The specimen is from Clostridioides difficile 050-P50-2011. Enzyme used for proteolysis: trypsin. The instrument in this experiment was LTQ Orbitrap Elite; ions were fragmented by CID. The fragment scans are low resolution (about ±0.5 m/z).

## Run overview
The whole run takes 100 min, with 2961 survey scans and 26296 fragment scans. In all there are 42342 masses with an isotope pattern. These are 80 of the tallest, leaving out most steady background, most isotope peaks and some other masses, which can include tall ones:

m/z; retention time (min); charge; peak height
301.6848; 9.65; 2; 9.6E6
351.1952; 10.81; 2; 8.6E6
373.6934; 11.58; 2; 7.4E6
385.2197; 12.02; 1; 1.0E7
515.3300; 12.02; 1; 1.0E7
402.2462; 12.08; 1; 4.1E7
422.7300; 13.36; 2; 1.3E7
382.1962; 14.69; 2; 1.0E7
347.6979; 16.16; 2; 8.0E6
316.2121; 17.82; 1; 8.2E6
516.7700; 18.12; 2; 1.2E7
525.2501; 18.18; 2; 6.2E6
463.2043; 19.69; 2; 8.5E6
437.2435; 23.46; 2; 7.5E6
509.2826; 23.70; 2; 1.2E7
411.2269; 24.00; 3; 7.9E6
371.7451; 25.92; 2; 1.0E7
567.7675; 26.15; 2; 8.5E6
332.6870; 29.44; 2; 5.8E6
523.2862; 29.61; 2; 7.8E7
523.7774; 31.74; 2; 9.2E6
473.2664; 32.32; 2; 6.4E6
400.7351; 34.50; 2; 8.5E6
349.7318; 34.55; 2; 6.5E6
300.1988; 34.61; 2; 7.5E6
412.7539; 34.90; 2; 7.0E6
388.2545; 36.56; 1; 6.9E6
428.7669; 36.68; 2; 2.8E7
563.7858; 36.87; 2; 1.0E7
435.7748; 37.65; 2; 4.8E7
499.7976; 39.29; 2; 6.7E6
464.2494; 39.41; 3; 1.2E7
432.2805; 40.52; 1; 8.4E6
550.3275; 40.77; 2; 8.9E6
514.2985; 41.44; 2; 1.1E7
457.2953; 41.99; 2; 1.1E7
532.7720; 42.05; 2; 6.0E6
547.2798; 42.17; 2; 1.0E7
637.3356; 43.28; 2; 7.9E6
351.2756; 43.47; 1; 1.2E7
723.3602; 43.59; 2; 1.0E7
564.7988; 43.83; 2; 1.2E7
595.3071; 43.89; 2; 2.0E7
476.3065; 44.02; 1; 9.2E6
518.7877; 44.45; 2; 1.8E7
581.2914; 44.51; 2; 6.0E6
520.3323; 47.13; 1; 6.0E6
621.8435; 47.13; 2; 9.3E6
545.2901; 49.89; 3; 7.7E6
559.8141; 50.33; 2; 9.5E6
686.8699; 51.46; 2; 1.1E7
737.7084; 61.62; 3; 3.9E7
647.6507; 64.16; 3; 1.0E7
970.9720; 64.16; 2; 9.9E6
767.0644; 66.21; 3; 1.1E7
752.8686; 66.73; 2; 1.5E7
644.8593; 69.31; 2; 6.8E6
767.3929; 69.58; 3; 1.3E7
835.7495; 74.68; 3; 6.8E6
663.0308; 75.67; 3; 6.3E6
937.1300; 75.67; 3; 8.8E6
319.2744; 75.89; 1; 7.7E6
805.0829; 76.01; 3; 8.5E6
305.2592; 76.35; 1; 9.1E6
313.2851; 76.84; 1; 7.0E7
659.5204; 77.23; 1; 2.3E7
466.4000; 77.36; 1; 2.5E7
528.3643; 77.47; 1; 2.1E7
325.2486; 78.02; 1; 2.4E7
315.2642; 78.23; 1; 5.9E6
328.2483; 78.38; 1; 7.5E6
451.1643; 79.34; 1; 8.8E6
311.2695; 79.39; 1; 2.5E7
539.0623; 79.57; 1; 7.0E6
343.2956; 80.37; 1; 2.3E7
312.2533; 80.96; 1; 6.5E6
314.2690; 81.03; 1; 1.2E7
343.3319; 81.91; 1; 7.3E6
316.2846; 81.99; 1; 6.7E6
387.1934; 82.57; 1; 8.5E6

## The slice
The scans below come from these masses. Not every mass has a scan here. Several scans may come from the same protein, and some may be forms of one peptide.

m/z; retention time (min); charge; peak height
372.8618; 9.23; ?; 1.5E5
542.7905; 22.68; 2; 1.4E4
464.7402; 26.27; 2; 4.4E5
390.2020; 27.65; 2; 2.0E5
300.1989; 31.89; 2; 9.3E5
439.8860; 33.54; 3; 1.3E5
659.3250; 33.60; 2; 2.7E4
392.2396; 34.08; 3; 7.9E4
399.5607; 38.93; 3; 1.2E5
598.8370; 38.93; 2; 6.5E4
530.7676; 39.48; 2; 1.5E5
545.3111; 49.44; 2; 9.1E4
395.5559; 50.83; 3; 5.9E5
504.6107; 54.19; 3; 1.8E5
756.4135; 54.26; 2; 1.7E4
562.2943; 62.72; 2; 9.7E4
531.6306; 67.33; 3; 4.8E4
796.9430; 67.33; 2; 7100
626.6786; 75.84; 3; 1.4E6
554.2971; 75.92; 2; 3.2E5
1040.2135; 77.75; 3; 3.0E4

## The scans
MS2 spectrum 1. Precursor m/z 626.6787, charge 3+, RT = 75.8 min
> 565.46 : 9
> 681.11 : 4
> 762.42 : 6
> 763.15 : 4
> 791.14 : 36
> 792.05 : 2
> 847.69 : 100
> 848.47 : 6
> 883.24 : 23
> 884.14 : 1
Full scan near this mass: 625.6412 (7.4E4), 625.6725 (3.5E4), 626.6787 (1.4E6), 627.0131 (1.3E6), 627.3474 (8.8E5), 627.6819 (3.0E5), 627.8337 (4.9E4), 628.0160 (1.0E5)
Ranked matches:
1. IALGYTLDEIENAVTKK | probable
Protein: Carbamoyl phosphate synthase large chain (carB1_2, A0AB74R7W3)
Identified fragments:
- y15+++ or y10-NH3++, 565.46
- y12++, 681.11
- y13++, 762.42
- y14++, 791.14
- y15++, 847.69
- y16++, 883.24

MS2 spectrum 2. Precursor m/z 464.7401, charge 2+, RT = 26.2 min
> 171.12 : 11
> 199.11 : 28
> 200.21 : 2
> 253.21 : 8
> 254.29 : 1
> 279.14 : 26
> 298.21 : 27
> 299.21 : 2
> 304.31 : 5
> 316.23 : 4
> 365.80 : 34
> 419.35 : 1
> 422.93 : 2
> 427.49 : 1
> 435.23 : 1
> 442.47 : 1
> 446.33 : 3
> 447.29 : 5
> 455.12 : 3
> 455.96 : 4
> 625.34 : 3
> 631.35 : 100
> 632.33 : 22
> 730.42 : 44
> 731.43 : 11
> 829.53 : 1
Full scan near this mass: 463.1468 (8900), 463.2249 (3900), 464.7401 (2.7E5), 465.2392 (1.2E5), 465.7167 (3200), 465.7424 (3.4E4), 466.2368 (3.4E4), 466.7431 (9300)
Ranked matches:
1. VVVPDDER | secure
Protein: Carbamoyl phosphate synthase large chain (carB1_2, A0AB74R7W3)
Identified fragments:
- a2, 171.12
- b2, 199.11
- b3, 298.21
- y2, 304.31
- y5++, 316.23
- y6++, 365.80
- y3, 419.35
- p-H2O++, 455.96
- b6, 625.34
- y5, 631.35
- y5 M+1, 632.33
- y6, 730.42
- y6 M+1, 731.43

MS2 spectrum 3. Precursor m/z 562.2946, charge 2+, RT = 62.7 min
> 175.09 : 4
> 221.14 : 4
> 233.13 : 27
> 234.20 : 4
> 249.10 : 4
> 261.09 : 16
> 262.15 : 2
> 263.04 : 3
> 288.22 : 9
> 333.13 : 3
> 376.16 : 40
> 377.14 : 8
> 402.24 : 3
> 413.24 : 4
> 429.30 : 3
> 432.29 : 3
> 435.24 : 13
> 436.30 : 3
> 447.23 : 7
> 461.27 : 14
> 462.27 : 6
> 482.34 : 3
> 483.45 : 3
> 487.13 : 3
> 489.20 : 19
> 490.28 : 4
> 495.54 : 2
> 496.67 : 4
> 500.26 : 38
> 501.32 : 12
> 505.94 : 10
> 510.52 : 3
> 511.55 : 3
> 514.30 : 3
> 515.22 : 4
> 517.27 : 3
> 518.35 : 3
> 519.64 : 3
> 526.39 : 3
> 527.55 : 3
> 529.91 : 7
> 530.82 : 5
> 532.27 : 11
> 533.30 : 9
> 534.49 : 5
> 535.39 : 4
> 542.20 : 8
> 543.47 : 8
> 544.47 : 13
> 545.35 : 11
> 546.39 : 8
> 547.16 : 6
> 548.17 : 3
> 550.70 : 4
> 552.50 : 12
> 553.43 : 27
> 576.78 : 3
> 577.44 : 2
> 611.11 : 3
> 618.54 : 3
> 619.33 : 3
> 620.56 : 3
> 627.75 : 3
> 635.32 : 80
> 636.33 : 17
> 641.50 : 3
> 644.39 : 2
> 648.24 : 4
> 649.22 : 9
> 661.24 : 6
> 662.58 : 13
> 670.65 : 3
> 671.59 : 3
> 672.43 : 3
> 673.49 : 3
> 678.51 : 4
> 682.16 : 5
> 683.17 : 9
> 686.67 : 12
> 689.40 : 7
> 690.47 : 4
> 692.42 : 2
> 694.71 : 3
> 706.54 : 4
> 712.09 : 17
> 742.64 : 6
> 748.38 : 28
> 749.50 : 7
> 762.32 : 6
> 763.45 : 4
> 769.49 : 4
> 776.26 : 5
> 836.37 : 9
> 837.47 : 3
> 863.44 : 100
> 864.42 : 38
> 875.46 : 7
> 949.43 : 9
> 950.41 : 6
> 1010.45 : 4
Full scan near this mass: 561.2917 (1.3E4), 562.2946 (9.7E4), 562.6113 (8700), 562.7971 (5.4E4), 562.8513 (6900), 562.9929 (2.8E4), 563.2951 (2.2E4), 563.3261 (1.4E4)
Ranked matches:
1. LFDLAEM(ox)IR | secure
Protein: Carbamoyl phosphate synthase large chain (carB1_2, A0AB74R7W3)
Identified fragments:
- y1, 175.09
- a2, 233.13
- b2, 261.09
- y2, 288.22
- b3, 376.16
- b3 M+1, 377.14
- y3, 435.24
- y3 M+1, 436.30
- a4, 461.27
- b4, 489.20
- b4 M+1, 490.28
- y8++, 505.94
- a5, 532.27
- b5-H2O, 542.20
- p-H2O++, 553.43
- y5, 635.32
- y5 M+1, 636.33
- b6, 689.40
- b6 M+1, 690.47
- y6, 748.38
- y6 M+1, 749.50
- b7, 836.37
- b7 M+1, 837.47
- y7, 863.44
- y7 M+1, 864.42
- b8, 949.43
- b8 M+1, 950.41
- y8, 1010.45

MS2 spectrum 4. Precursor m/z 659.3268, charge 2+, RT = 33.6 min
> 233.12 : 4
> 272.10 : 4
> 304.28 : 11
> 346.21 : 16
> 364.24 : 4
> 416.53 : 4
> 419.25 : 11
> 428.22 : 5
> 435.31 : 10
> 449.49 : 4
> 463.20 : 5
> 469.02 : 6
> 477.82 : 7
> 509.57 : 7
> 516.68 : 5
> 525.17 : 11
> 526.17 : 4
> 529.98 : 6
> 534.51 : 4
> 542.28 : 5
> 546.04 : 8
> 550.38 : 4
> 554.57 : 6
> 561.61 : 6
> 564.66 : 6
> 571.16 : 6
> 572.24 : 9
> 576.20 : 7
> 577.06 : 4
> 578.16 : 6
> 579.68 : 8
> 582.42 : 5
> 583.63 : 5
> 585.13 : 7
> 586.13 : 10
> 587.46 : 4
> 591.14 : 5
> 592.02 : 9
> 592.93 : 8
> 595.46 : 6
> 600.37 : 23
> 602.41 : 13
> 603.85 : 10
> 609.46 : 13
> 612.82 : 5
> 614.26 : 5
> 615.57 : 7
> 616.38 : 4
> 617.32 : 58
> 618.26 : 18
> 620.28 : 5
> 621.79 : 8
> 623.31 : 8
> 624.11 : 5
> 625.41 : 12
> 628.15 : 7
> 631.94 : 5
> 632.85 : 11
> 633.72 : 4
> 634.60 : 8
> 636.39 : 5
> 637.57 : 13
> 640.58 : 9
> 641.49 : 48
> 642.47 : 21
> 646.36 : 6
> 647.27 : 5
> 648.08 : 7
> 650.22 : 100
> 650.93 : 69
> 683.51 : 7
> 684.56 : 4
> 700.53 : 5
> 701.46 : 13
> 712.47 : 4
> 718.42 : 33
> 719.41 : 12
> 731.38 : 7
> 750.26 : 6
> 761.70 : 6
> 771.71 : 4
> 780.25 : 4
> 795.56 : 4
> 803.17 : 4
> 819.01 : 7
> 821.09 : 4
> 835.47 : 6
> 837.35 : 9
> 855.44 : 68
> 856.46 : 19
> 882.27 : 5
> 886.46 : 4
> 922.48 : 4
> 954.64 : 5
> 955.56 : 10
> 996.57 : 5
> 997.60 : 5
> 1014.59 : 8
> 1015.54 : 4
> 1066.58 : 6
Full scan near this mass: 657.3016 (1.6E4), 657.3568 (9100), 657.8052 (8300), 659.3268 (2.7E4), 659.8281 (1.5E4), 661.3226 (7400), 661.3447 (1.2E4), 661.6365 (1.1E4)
Ranked matches:
1. YSLVHTPSEER | secure
Protein: a variant or close relative of Carbamoyl phosphate synthase large chain (carB1_2, A0AB74R7W3)
Identified fragments:
- b2-H2O, 233.12
- y2, 304.28
- b3-H2O, 346.21
- b3, 364.24
- y7-H2O++, 419.25
- a4, 435.31
- b5-H2O, 582.42
- b5, 600.37
- y5, 617.32
- y5 M+1, 618.26
- p-H2O++, 650.22
- b6, 701.46
- y6, 718.42
- y6 M+1, 719.41
- y7-H2O, 837.35
- y7, 855.44
- y7 M+1, 856.46
- b9-H2O, 996.57
- b9, 1014.59
- b9 M+1, 1015.54

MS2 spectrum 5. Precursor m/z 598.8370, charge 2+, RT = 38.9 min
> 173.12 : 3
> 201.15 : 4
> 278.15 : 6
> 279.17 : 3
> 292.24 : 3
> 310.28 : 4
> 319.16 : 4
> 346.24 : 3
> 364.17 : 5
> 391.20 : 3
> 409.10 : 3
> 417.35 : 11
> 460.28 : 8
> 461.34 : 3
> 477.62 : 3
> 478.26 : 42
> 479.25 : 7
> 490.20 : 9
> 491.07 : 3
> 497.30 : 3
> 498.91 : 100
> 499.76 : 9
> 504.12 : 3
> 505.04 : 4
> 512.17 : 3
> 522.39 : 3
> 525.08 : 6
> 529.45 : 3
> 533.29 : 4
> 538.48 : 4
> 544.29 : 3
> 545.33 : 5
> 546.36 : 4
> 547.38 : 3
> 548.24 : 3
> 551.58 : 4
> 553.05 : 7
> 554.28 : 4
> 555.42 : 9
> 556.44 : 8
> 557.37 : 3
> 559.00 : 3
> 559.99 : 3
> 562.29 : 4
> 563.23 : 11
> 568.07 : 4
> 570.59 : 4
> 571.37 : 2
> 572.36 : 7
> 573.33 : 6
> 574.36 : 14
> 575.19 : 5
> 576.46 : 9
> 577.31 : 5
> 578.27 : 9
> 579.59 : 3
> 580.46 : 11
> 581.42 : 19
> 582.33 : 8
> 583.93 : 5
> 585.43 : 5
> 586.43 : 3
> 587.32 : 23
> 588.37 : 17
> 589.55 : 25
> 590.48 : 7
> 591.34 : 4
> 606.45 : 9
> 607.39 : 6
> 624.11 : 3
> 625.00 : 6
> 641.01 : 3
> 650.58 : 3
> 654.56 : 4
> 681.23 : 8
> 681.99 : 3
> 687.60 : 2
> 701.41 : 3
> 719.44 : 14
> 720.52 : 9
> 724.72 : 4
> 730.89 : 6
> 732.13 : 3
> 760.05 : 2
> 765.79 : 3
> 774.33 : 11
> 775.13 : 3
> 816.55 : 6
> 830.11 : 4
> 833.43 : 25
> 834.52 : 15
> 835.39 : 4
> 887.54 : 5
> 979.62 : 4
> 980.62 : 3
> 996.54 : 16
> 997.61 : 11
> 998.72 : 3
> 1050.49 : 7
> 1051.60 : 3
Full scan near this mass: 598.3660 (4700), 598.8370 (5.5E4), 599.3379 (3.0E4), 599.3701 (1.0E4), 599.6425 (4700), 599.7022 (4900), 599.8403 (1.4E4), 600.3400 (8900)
Ranked matches:
1. SLYNIKPAYK | secure
Protein: a variant or close relative of Carbamoyl phosphate synthase large chain (carB1_2, A0AB74R7W3)
Identified fragments:
- a2, 173.12
- b2, 201.15
- y2, 310.28
- b3-H2O, 346.24
- y7++, 417.35
- y4-H2O or b4-H2O, 460.28
- y4 or b4, 478.26
- y8++, 498.91
- y9++, 555.42
- b5-NH3, 574.36
- b5-NH3 M+1, 575.19
- b5, 591.34
- y5, 606.45
- y6 or b6, 719.44
- y7, 833.43
- y7 M+1, 834.52
- b8, 887.54
- y8, 996.54
- y8 M+1, 997.61
- b9, 1050.49
- b9 M+1, 1051.60

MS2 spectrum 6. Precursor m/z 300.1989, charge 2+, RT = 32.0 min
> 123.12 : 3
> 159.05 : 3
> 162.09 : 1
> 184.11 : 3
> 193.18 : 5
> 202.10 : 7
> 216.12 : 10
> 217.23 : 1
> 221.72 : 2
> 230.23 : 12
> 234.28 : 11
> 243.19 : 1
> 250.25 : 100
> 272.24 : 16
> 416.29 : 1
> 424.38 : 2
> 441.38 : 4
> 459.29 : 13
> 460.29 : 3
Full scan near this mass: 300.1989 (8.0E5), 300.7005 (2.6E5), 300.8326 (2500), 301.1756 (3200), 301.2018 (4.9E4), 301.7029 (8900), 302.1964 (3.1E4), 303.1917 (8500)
Ranked matches: no confident match

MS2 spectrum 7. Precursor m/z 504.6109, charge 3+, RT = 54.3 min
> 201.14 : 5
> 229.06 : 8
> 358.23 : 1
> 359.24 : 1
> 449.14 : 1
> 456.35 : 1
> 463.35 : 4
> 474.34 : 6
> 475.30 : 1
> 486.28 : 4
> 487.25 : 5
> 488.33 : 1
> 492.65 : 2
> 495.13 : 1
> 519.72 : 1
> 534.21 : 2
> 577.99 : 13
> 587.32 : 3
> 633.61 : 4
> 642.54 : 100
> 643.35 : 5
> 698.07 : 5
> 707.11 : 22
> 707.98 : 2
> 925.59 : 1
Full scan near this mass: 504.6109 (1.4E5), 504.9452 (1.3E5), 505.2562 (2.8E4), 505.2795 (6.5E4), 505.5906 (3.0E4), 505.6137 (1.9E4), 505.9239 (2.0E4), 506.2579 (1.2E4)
Ranked matches:
1. VEESRPNILDAIR | secure
Protein: a variant or close relative of Carbamoyl phosphate synthase large chain (carB1_2, A0AB74R7W3)
Identified fragments:
- a2, 201.14
- b2, 229.06
- b8++, 463.35
- y4, 474.34
- y4 M+1, 475.30
- y10++, 577.99
- y5, 587.32
- y11++, 642.54
- y12++, 707.11

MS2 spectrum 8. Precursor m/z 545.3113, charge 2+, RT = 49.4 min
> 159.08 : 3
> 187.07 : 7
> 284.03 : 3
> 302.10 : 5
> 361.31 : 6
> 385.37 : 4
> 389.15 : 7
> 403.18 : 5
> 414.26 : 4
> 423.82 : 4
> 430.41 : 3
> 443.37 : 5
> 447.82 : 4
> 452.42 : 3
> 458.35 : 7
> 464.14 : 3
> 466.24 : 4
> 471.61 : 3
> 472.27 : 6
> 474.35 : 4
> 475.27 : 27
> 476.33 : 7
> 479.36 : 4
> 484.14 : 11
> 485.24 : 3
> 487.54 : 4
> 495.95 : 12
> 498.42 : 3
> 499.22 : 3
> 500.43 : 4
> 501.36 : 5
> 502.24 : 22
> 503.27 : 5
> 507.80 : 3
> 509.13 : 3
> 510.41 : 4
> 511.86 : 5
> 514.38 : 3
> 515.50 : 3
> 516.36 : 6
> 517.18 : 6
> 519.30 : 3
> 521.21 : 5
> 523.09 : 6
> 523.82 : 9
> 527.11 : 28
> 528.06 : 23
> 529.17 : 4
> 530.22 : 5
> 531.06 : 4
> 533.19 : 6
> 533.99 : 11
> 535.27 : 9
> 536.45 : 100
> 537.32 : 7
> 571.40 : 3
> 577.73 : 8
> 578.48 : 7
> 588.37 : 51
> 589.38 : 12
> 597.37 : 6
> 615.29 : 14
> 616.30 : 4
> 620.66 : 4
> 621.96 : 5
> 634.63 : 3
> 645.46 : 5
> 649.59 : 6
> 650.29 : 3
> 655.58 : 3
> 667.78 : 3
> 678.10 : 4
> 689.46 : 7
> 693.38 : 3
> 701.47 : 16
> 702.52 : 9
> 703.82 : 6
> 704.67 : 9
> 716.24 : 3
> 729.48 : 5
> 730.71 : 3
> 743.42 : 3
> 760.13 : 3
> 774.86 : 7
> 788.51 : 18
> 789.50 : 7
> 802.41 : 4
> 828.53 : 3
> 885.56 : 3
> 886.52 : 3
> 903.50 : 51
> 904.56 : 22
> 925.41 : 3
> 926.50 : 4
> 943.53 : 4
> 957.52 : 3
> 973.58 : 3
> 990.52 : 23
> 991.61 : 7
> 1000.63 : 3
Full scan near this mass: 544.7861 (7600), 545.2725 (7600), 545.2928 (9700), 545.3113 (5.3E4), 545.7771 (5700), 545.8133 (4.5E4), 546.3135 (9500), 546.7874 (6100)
Ranked matches:
1. VSDSLLNTIK | secure
Protein: Tellurite associated resistance protein (yceH, A0A031WHM2)
Identified fragments:
- a2, 159.08
- b2, 187.07
- b3-H2O, 284.03
- b3, 302.10
- y3, 361.31
- b4, 389.15
- y4, 475.27
- y4 M+1, 476.33
- b5-H2O, 484.14
- b5-H2O M+1, 485.24
- y9++, 495.95
- b5, 502.24
- b5 M+1, 503.27
- p-H2O++, 536.45
- y5, 588.37
- y5 M+1, 589.38
- b6-H2O, 597.37
- b6, 615.29
- b6 M+1, 616.30
- y6, 701.47
- y6 M+1, 702.52
- y7, 788.51
- y7 M+1, 789.50
- y8-NH3, 886.52
- y8, 903.50
- y8 M+1, 904.56
- b9-NH3, 926.50
- b9, 943.53
- y9, 990.52
- y9 M+1, 991.61

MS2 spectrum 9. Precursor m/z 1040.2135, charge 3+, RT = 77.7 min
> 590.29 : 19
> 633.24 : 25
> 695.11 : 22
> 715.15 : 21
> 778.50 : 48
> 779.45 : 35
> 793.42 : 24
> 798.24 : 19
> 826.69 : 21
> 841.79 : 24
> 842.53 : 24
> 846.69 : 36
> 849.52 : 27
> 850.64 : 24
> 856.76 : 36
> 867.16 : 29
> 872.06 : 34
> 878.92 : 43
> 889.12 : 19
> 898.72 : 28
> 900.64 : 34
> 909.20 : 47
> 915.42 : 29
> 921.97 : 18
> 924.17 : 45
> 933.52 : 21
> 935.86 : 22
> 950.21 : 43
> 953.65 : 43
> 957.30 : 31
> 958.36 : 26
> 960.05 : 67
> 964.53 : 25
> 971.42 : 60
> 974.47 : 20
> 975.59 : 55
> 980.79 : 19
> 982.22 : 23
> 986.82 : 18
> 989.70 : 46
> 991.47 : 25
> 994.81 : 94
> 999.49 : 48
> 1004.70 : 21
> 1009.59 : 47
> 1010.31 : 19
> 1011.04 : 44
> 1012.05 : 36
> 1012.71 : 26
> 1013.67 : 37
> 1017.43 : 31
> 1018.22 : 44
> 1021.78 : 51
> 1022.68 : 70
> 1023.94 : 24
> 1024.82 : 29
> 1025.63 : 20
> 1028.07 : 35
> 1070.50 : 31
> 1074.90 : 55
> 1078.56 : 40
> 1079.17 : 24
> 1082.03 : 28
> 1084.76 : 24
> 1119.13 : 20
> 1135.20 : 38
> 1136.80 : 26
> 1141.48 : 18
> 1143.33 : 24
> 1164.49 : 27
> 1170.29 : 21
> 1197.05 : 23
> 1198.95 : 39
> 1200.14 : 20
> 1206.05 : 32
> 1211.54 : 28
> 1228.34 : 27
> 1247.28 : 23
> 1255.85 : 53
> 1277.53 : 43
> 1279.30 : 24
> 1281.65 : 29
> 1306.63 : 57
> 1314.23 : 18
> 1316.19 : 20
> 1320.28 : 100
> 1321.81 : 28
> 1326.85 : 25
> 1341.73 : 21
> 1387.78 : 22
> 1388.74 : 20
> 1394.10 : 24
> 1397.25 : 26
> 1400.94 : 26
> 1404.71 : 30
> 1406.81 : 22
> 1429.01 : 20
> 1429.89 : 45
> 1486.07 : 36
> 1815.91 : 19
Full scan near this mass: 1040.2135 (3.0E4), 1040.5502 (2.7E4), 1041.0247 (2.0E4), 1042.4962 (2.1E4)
Ranked matches:
1. EVM(ox)KEIN(deam)QPVIVSDIVTNLEAGLEFANK selected as M+1 | uncertain
2. EVM(ox)KEINQ(deam)PVIVSDIVTNLEAGLEFANK selected as M+1 | outside chance
3. EVM(ox)KEINQPVIVSDIVTNLEAGLEFANK selected as M+2 | outside chance
Protein: Carbamoyl phosphate synthase large chain (carB1_2, A0AB74R7W3)
Identified fragments under the best match:
- y5-H2O, 590.29
- b5, 633.24
- y7, 778.50
- y8, 849.52
- b17++, 957.30
- b8, 989.70
- b19++, 1070.50
- b20++, 1135.20
- b23++, 1255.85
- b11-NH3, 1281.65
- y12, 1306.63
- b24++, 1320.28
- y13-H2O, 1387.78
- y13-H2O M+1, 1388.74
- b25++, 1394.10

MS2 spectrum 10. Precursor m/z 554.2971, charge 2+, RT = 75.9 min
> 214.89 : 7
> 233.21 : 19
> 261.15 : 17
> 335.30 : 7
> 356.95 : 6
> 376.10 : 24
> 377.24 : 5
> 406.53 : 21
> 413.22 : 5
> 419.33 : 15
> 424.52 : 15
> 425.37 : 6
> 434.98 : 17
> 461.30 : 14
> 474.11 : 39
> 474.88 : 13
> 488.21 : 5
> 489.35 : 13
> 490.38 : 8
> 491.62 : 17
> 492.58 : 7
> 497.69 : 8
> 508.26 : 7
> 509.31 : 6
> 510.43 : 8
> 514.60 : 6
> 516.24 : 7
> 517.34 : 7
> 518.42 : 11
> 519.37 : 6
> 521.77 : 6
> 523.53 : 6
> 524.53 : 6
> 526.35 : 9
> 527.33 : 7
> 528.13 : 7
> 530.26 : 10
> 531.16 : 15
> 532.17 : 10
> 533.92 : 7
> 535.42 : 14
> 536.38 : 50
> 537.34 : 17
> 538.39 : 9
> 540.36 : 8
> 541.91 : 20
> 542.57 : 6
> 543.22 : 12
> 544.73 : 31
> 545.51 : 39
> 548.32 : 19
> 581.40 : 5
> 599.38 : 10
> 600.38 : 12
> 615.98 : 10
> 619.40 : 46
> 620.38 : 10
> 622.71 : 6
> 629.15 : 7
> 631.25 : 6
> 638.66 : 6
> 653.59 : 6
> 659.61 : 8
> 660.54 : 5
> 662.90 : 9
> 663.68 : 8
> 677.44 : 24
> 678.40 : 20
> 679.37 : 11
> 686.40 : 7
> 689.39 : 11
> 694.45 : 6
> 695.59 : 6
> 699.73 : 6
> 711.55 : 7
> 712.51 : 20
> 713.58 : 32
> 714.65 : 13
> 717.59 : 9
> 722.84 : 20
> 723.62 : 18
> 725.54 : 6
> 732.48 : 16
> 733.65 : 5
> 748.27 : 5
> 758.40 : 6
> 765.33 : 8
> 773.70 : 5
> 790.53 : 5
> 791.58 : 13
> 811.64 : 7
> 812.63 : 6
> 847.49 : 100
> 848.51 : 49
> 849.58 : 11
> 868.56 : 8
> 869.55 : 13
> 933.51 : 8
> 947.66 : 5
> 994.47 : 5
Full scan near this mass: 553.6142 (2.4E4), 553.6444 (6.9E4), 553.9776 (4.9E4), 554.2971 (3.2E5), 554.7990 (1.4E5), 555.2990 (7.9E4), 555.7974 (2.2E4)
Against scan 3, the neutral mass is about 15.99 Da lighter. Shared peaks include that scan's b2, b3, b4 and b6. Moved by the same mass: scan 3's b8 to 933.51, y3 to 419.33, y5 to 619.40, y6 to 732.48, y7 to 847.49.
Ranked matches:
1. LFDLAEMIR | secure
Protein: Carbamoyl phosphate synthase large chain (carB1_2, A0AB74R7W3)
Identified fragments:
- a2, 233.21
- b2, 261.15
- b3, 376.10
- b3 M+1, 377.24
- y3, 419.33
- b4, 489.35
- p-H2O++, 545.51
- y4, 548.32
- y5, 619.40
- y5 M+1, 620.38
- b6, 689.39
- y6, 732.48
- y6 M+1, 733.65
- y7, 847.49
- y7 M+1, 848.51
- b8, 933.51
- y8, 994.47

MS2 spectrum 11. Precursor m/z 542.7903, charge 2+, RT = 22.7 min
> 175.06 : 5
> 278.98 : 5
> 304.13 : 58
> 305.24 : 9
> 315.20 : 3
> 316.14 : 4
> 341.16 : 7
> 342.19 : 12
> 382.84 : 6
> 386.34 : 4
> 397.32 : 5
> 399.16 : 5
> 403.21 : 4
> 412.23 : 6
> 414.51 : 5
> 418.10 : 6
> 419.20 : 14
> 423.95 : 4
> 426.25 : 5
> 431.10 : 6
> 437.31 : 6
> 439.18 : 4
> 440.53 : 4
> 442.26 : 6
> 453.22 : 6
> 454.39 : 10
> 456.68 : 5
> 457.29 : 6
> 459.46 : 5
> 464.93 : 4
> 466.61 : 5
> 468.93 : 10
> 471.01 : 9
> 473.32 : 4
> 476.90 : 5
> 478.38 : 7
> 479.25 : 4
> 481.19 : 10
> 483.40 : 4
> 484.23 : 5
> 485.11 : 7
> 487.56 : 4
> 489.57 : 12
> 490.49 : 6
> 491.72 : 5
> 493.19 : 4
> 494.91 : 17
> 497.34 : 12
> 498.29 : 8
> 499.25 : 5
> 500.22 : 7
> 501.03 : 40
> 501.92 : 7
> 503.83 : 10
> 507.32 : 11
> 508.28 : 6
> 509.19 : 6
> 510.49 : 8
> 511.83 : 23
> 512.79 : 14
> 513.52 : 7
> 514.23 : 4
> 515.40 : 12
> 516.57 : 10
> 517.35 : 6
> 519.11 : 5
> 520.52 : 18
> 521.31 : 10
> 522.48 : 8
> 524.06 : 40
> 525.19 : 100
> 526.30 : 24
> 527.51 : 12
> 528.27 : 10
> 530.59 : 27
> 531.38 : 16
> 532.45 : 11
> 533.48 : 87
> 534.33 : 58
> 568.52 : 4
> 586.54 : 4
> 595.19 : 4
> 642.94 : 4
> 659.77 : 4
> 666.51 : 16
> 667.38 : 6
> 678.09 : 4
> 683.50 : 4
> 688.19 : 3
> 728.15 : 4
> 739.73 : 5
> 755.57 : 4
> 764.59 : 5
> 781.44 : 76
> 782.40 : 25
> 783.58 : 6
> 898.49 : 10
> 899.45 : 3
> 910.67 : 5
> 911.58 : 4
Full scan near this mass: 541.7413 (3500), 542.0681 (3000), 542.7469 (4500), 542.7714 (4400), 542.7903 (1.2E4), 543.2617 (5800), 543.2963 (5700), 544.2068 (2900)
Relative to scan 2, the neutral mass is about 156.10 Da heavier. Recurring here: that scan's y2 and y3. Moved by the same mass: scan 2's b3 to 454.39 (b4 here), b6 to 781.44 (b7 here).
Ranked matches:
1. RVVVPDDER | probable
Protein: Carbamoyl phosphate synthase large chain (carB1_2, A0AB74R7W3)
Identified fragments:
- y1, 175.06
- y2, 304.13
- y3, 419.20
- b4-NH3, 437.31
- b4, 454.39
- b6, 666.51
- b6 M+1, 667.38
- b7, 781.44
- b7 M+1, 782.40

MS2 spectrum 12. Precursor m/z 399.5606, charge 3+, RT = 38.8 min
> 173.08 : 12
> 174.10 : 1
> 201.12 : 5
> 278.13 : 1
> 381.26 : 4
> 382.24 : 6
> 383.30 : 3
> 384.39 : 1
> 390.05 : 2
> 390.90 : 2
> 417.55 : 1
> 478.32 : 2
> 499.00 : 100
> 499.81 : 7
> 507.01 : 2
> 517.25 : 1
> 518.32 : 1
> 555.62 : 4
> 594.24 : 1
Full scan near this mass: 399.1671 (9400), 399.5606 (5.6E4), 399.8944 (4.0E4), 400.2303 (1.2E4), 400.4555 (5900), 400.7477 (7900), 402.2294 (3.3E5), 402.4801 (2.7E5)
Same neutral mass as scan 5, at another charge and at about the same time. The peaks in common include scan 5's b2, y8++ and y9++.
Ranked matches:
1. SLYNIKPAYK | secure
Protein: a variant or close relative of Carbamoyl phosphate synthase large chain (carB1_2, A0AB74R7W3)
Identified fragments:
- a2, 173.08
- b2, 201.12
- y3, 381.26
- y8++, 499.00
- y9++, 555.62

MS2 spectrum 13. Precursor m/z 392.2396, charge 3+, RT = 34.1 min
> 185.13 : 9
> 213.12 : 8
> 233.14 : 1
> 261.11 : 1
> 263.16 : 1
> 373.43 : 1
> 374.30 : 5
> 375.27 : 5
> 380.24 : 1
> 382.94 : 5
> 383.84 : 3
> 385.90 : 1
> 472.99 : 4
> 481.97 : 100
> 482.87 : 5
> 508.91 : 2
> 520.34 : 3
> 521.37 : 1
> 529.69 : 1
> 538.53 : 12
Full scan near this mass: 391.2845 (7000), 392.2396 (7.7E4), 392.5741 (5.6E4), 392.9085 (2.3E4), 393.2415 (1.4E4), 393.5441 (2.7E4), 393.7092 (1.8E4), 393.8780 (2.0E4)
Ranked matches:
1. VIGTSIESIKK | uncertain
Protein: Carbamoyl phosphate synthase large chain (carB1_2, A0AB74R7W3), if the peptide is right
Identified fragments:
- a2, 185.13
- b2, 213.12
- y9++, 481.97
- y10++, 538.53

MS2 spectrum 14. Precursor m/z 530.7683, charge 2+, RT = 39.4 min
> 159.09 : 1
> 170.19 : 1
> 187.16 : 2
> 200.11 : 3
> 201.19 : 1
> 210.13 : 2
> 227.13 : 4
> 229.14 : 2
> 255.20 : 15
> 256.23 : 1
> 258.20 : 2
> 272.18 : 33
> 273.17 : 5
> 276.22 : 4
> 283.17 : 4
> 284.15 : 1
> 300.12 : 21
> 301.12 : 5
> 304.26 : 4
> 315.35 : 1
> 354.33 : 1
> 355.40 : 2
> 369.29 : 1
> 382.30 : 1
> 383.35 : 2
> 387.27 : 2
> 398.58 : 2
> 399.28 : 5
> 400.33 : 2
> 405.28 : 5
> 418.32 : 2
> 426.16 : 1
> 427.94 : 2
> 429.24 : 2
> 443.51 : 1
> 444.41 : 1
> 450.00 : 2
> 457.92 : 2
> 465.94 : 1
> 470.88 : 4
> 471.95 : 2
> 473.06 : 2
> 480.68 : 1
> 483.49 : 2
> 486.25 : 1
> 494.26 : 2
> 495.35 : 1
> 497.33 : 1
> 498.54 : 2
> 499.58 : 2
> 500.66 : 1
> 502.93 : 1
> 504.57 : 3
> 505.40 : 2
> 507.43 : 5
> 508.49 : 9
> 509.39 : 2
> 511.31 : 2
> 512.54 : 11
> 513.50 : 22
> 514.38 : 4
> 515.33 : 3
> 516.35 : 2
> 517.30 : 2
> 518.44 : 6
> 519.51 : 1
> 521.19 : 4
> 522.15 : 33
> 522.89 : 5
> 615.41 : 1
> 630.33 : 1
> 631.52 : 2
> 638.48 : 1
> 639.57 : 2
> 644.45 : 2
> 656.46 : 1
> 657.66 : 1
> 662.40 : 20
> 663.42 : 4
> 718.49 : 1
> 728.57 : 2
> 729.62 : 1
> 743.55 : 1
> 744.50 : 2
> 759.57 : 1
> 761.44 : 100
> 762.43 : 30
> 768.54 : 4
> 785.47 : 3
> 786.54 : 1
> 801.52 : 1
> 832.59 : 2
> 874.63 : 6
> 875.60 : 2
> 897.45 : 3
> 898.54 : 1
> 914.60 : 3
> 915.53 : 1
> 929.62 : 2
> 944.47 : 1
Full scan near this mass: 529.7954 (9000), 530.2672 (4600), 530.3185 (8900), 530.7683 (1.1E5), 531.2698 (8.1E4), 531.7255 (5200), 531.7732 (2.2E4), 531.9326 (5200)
Ranked matches:
1. WIVEQEEK | secure
Protein: Carbamoyl phosphate synthase large chain (carB1_2, A0AB74R7W3)
Identified fragments:
- a2, 272.18
- y2, 276.22
- b2, 300.12
- y3-H2O, 387.27
- b3, 399.28
- y3, 405.28
- p-H2O++, 522.15
- y5, 662.40
- y5 M+1, 663.42
- y6-NH3, 744.50
- y6, 761.44
- y6 M+1, 762.43
- b6, 785.47
- b6 M+1, 786.54
- y7, 874.63
- y7 M+1, 875.60
- b7-NH3, 897.45
- b7-NH3 M+1, 898.54
- b7, 914.60
- b7 M+1, 915.53

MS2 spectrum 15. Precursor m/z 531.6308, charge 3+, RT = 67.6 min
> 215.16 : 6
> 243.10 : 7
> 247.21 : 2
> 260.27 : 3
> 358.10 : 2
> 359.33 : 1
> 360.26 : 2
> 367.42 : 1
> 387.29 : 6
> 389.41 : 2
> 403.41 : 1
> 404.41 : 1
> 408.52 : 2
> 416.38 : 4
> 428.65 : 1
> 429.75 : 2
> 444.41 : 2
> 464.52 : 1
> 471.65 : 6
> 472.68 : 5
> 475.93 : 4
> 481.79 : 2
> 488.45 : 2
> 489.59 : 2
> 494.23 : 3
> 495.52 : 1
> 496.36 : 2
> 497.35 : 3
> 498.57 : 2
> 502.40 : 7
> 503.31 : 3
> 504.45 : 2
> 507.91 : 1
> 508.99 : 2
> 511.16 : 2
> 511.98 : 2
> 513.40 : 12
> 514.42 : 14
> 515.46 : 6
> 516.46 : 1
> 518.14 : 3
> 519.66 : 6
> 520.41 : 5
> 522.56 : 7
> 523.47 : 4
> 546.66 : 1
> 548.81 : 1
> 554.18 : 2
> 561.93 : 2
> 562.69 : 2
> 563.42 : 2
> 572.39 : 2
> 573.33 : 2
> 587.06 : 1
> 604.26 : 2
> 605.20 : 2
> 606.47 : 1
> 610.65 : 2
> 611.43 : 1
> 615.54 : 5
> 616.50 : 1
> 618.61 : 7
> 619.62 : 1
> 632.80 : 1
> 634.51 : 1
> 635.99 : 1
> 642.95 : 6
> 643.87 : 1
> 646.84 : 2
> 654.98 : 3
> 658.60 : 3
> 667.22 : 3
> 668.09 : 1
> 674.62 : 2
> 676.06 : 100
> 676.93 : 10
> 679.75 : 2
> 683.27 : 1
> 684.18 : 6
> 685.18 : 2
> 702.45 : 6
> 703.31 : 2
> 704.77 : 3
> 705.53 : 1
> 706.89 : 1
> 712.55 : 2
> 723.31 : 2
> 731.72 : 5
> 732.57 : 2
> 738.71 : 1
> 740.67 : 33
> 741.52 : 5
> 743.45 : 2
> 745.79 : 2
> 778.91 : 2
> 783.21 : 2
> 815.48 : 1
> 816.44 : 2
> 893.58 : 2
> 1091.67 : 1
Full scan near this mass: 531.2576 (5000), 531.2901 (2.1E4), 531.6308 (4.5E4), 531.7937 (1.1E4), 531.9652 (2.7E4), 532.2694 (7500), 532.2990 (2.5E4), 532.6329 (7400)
Ranked matches:
1. IEDLTKDYLLELK | secure
Protein: a variant or close relative of Carbamoyl phosphate synthase large chain (carB1_2, A0AB74R7W3)
Identified fragments:
- a2, 215.16
- y2, 260.27
- y3, 389.41
- b7++, 408.52
- y4, 502.40
- y9++, 561.93
- y5, 615.54
- y5 M+1, 616.50
- y10++, 618.61
- y11++, 676.06
- y12++, 740.67

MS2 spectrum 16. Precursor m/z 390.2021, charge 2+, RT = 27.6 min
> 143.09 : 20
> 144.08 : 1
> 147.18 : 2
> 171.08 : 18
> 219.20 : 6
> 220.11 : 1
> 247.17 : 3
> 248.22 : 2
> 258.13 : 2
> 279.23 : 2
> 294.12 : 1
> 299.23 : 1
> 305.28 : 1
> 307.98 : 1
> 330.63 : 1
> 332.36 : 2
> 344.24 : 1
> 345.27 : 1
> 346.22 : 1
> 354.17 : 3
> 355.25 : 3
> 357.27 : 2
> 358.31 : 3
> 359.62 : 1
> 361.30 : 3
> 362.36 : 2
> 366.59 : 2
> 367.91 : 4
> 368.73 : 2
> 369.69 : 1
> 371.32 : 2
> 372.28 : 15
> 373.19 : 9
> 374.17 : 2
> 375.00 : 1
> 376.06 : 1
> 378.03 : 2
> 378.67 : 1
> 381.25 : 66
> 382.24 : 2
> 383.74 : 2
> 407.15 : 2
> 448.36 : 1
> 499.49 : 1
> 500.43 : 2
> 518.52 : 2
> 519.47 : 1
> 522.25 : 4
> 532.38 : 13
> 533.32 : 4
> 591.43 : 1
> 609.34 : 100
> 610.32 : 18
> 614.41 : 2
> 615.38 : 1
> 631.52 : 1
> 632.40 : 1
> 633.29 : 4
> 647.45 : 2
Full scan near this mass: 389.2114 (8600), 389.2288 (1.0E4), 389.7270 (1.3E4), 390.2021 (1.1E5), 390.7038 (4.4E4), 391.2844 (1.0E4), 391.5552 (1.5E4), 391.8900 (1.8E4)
Ranked matches:
1. GISDLM(ox)K | secure
Protein: Carbamoyl phosphate synthase large chain (carB1_2, A0AB74R7W3)
Identified fragments:
- a2, 143.09
- y1, 147.18
- b2, 171.08
- b3, 258.13
- b4, 373.19
- b4 M+1, 374.17
- p-H2O++, 381.25
- y4, 522.25
- y5, 609.34
- y5 M+1, 610.32
- b6, 633.29

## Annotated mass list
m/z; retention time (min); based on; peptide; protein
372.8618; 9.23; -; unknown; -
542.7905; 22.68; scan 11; RVVVPDDER; Carbamoyl phosphate synthase large chain (A0AB74R7W3)
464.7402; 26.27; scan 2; VVVPDDER; Carbamoyl phosphate synthase large chain (A0AB74R7W3)
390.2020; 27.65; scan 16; GISDLM(ox)K; Carbamoyl phosphate synthase large chain (A0AB74R7W3)
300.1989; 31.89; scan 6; unknown; -
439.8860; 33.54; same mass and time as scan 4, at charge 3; YSLVHTPSEER; a variant or close relative of Carbamoyl phosphate synthase large chain (A0AB74R7W3)
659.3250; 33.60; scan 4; YSLVHTPSEER; a variant or close relative of Carbamoyl phosphate synthase large chain (A0AB74R7W3)
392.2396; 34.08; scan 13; VIGTSIESIKK (uncertain); Carbamoyl phosphate synthase large chain (A0AB74R7W3), if the peptide is right
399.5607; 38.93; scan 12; SLYNIKPAYK; a variant or close relative of Carbamoyl phosphate synthase large chain (A0AB74R7W3)
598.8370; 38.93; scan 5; SLYNIKPAYK; a variant or close relative of Carbamoyl phosphate synthase large chain (A0AB74R7W3)
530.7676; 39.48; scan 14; WIVEQEEK; Carbamoyl phosphate synthase large chain (A0AB74R7W3)
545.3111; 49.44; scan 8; VSDSLLNTIK; yceH
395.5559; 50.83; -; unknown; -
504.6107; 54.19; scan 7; VEESRPNILDAIR; a variant or close relative of Carbamoyl phosphate synthase large chain (A0AB74R7W3)
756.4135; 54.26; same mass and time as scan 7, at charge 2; VEESRPNILDAIR; a variant or close relative of Carbamoyl phosphate synthase large chain (A0AB74R7W3)
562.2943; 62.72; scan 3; LFDLAEM(ox)IR; Carbamoyl phosphate synthase large chain (A0AB74R7W3)
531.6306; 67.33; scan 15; IEDLTKDYLLELK; a variant or close relative of Carbamoyl phosphate synthase large chain (A0AB74R7W3)
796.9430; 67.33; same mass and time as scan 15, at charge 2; IEDLTKDYLLELK; a variant or close relative of Carbamoyl phosphate synthase large chain (A0AB74R7W3)
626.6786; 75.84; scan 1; IALGYTLDEIENAVTKK; Carbamoyl phosphate synthase large chain (A0AB74R7W3)
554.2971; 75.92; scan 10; LFDLAEMIR; Carbamoyl phosphate synthase large chain (A0AB74R7W3)
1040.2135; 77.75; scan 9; EVM(ox)KEIN(deam)QPVIVSDIVTNLEAGLEFANK selected as M+1 (uncertain); Carbamoyl phosphate synthase large chain (A0AB74R7W3)

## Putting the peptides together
- Scans 1, 2, 3, 4, 5, 7, 9, 10, 11, 12, 14, 15 and 16: 11 peptides of Carbamoyl phosphate synthase large chain (carB1_2, A0AB74R7W3) or of its close relatives. Scan 13 may belong here too.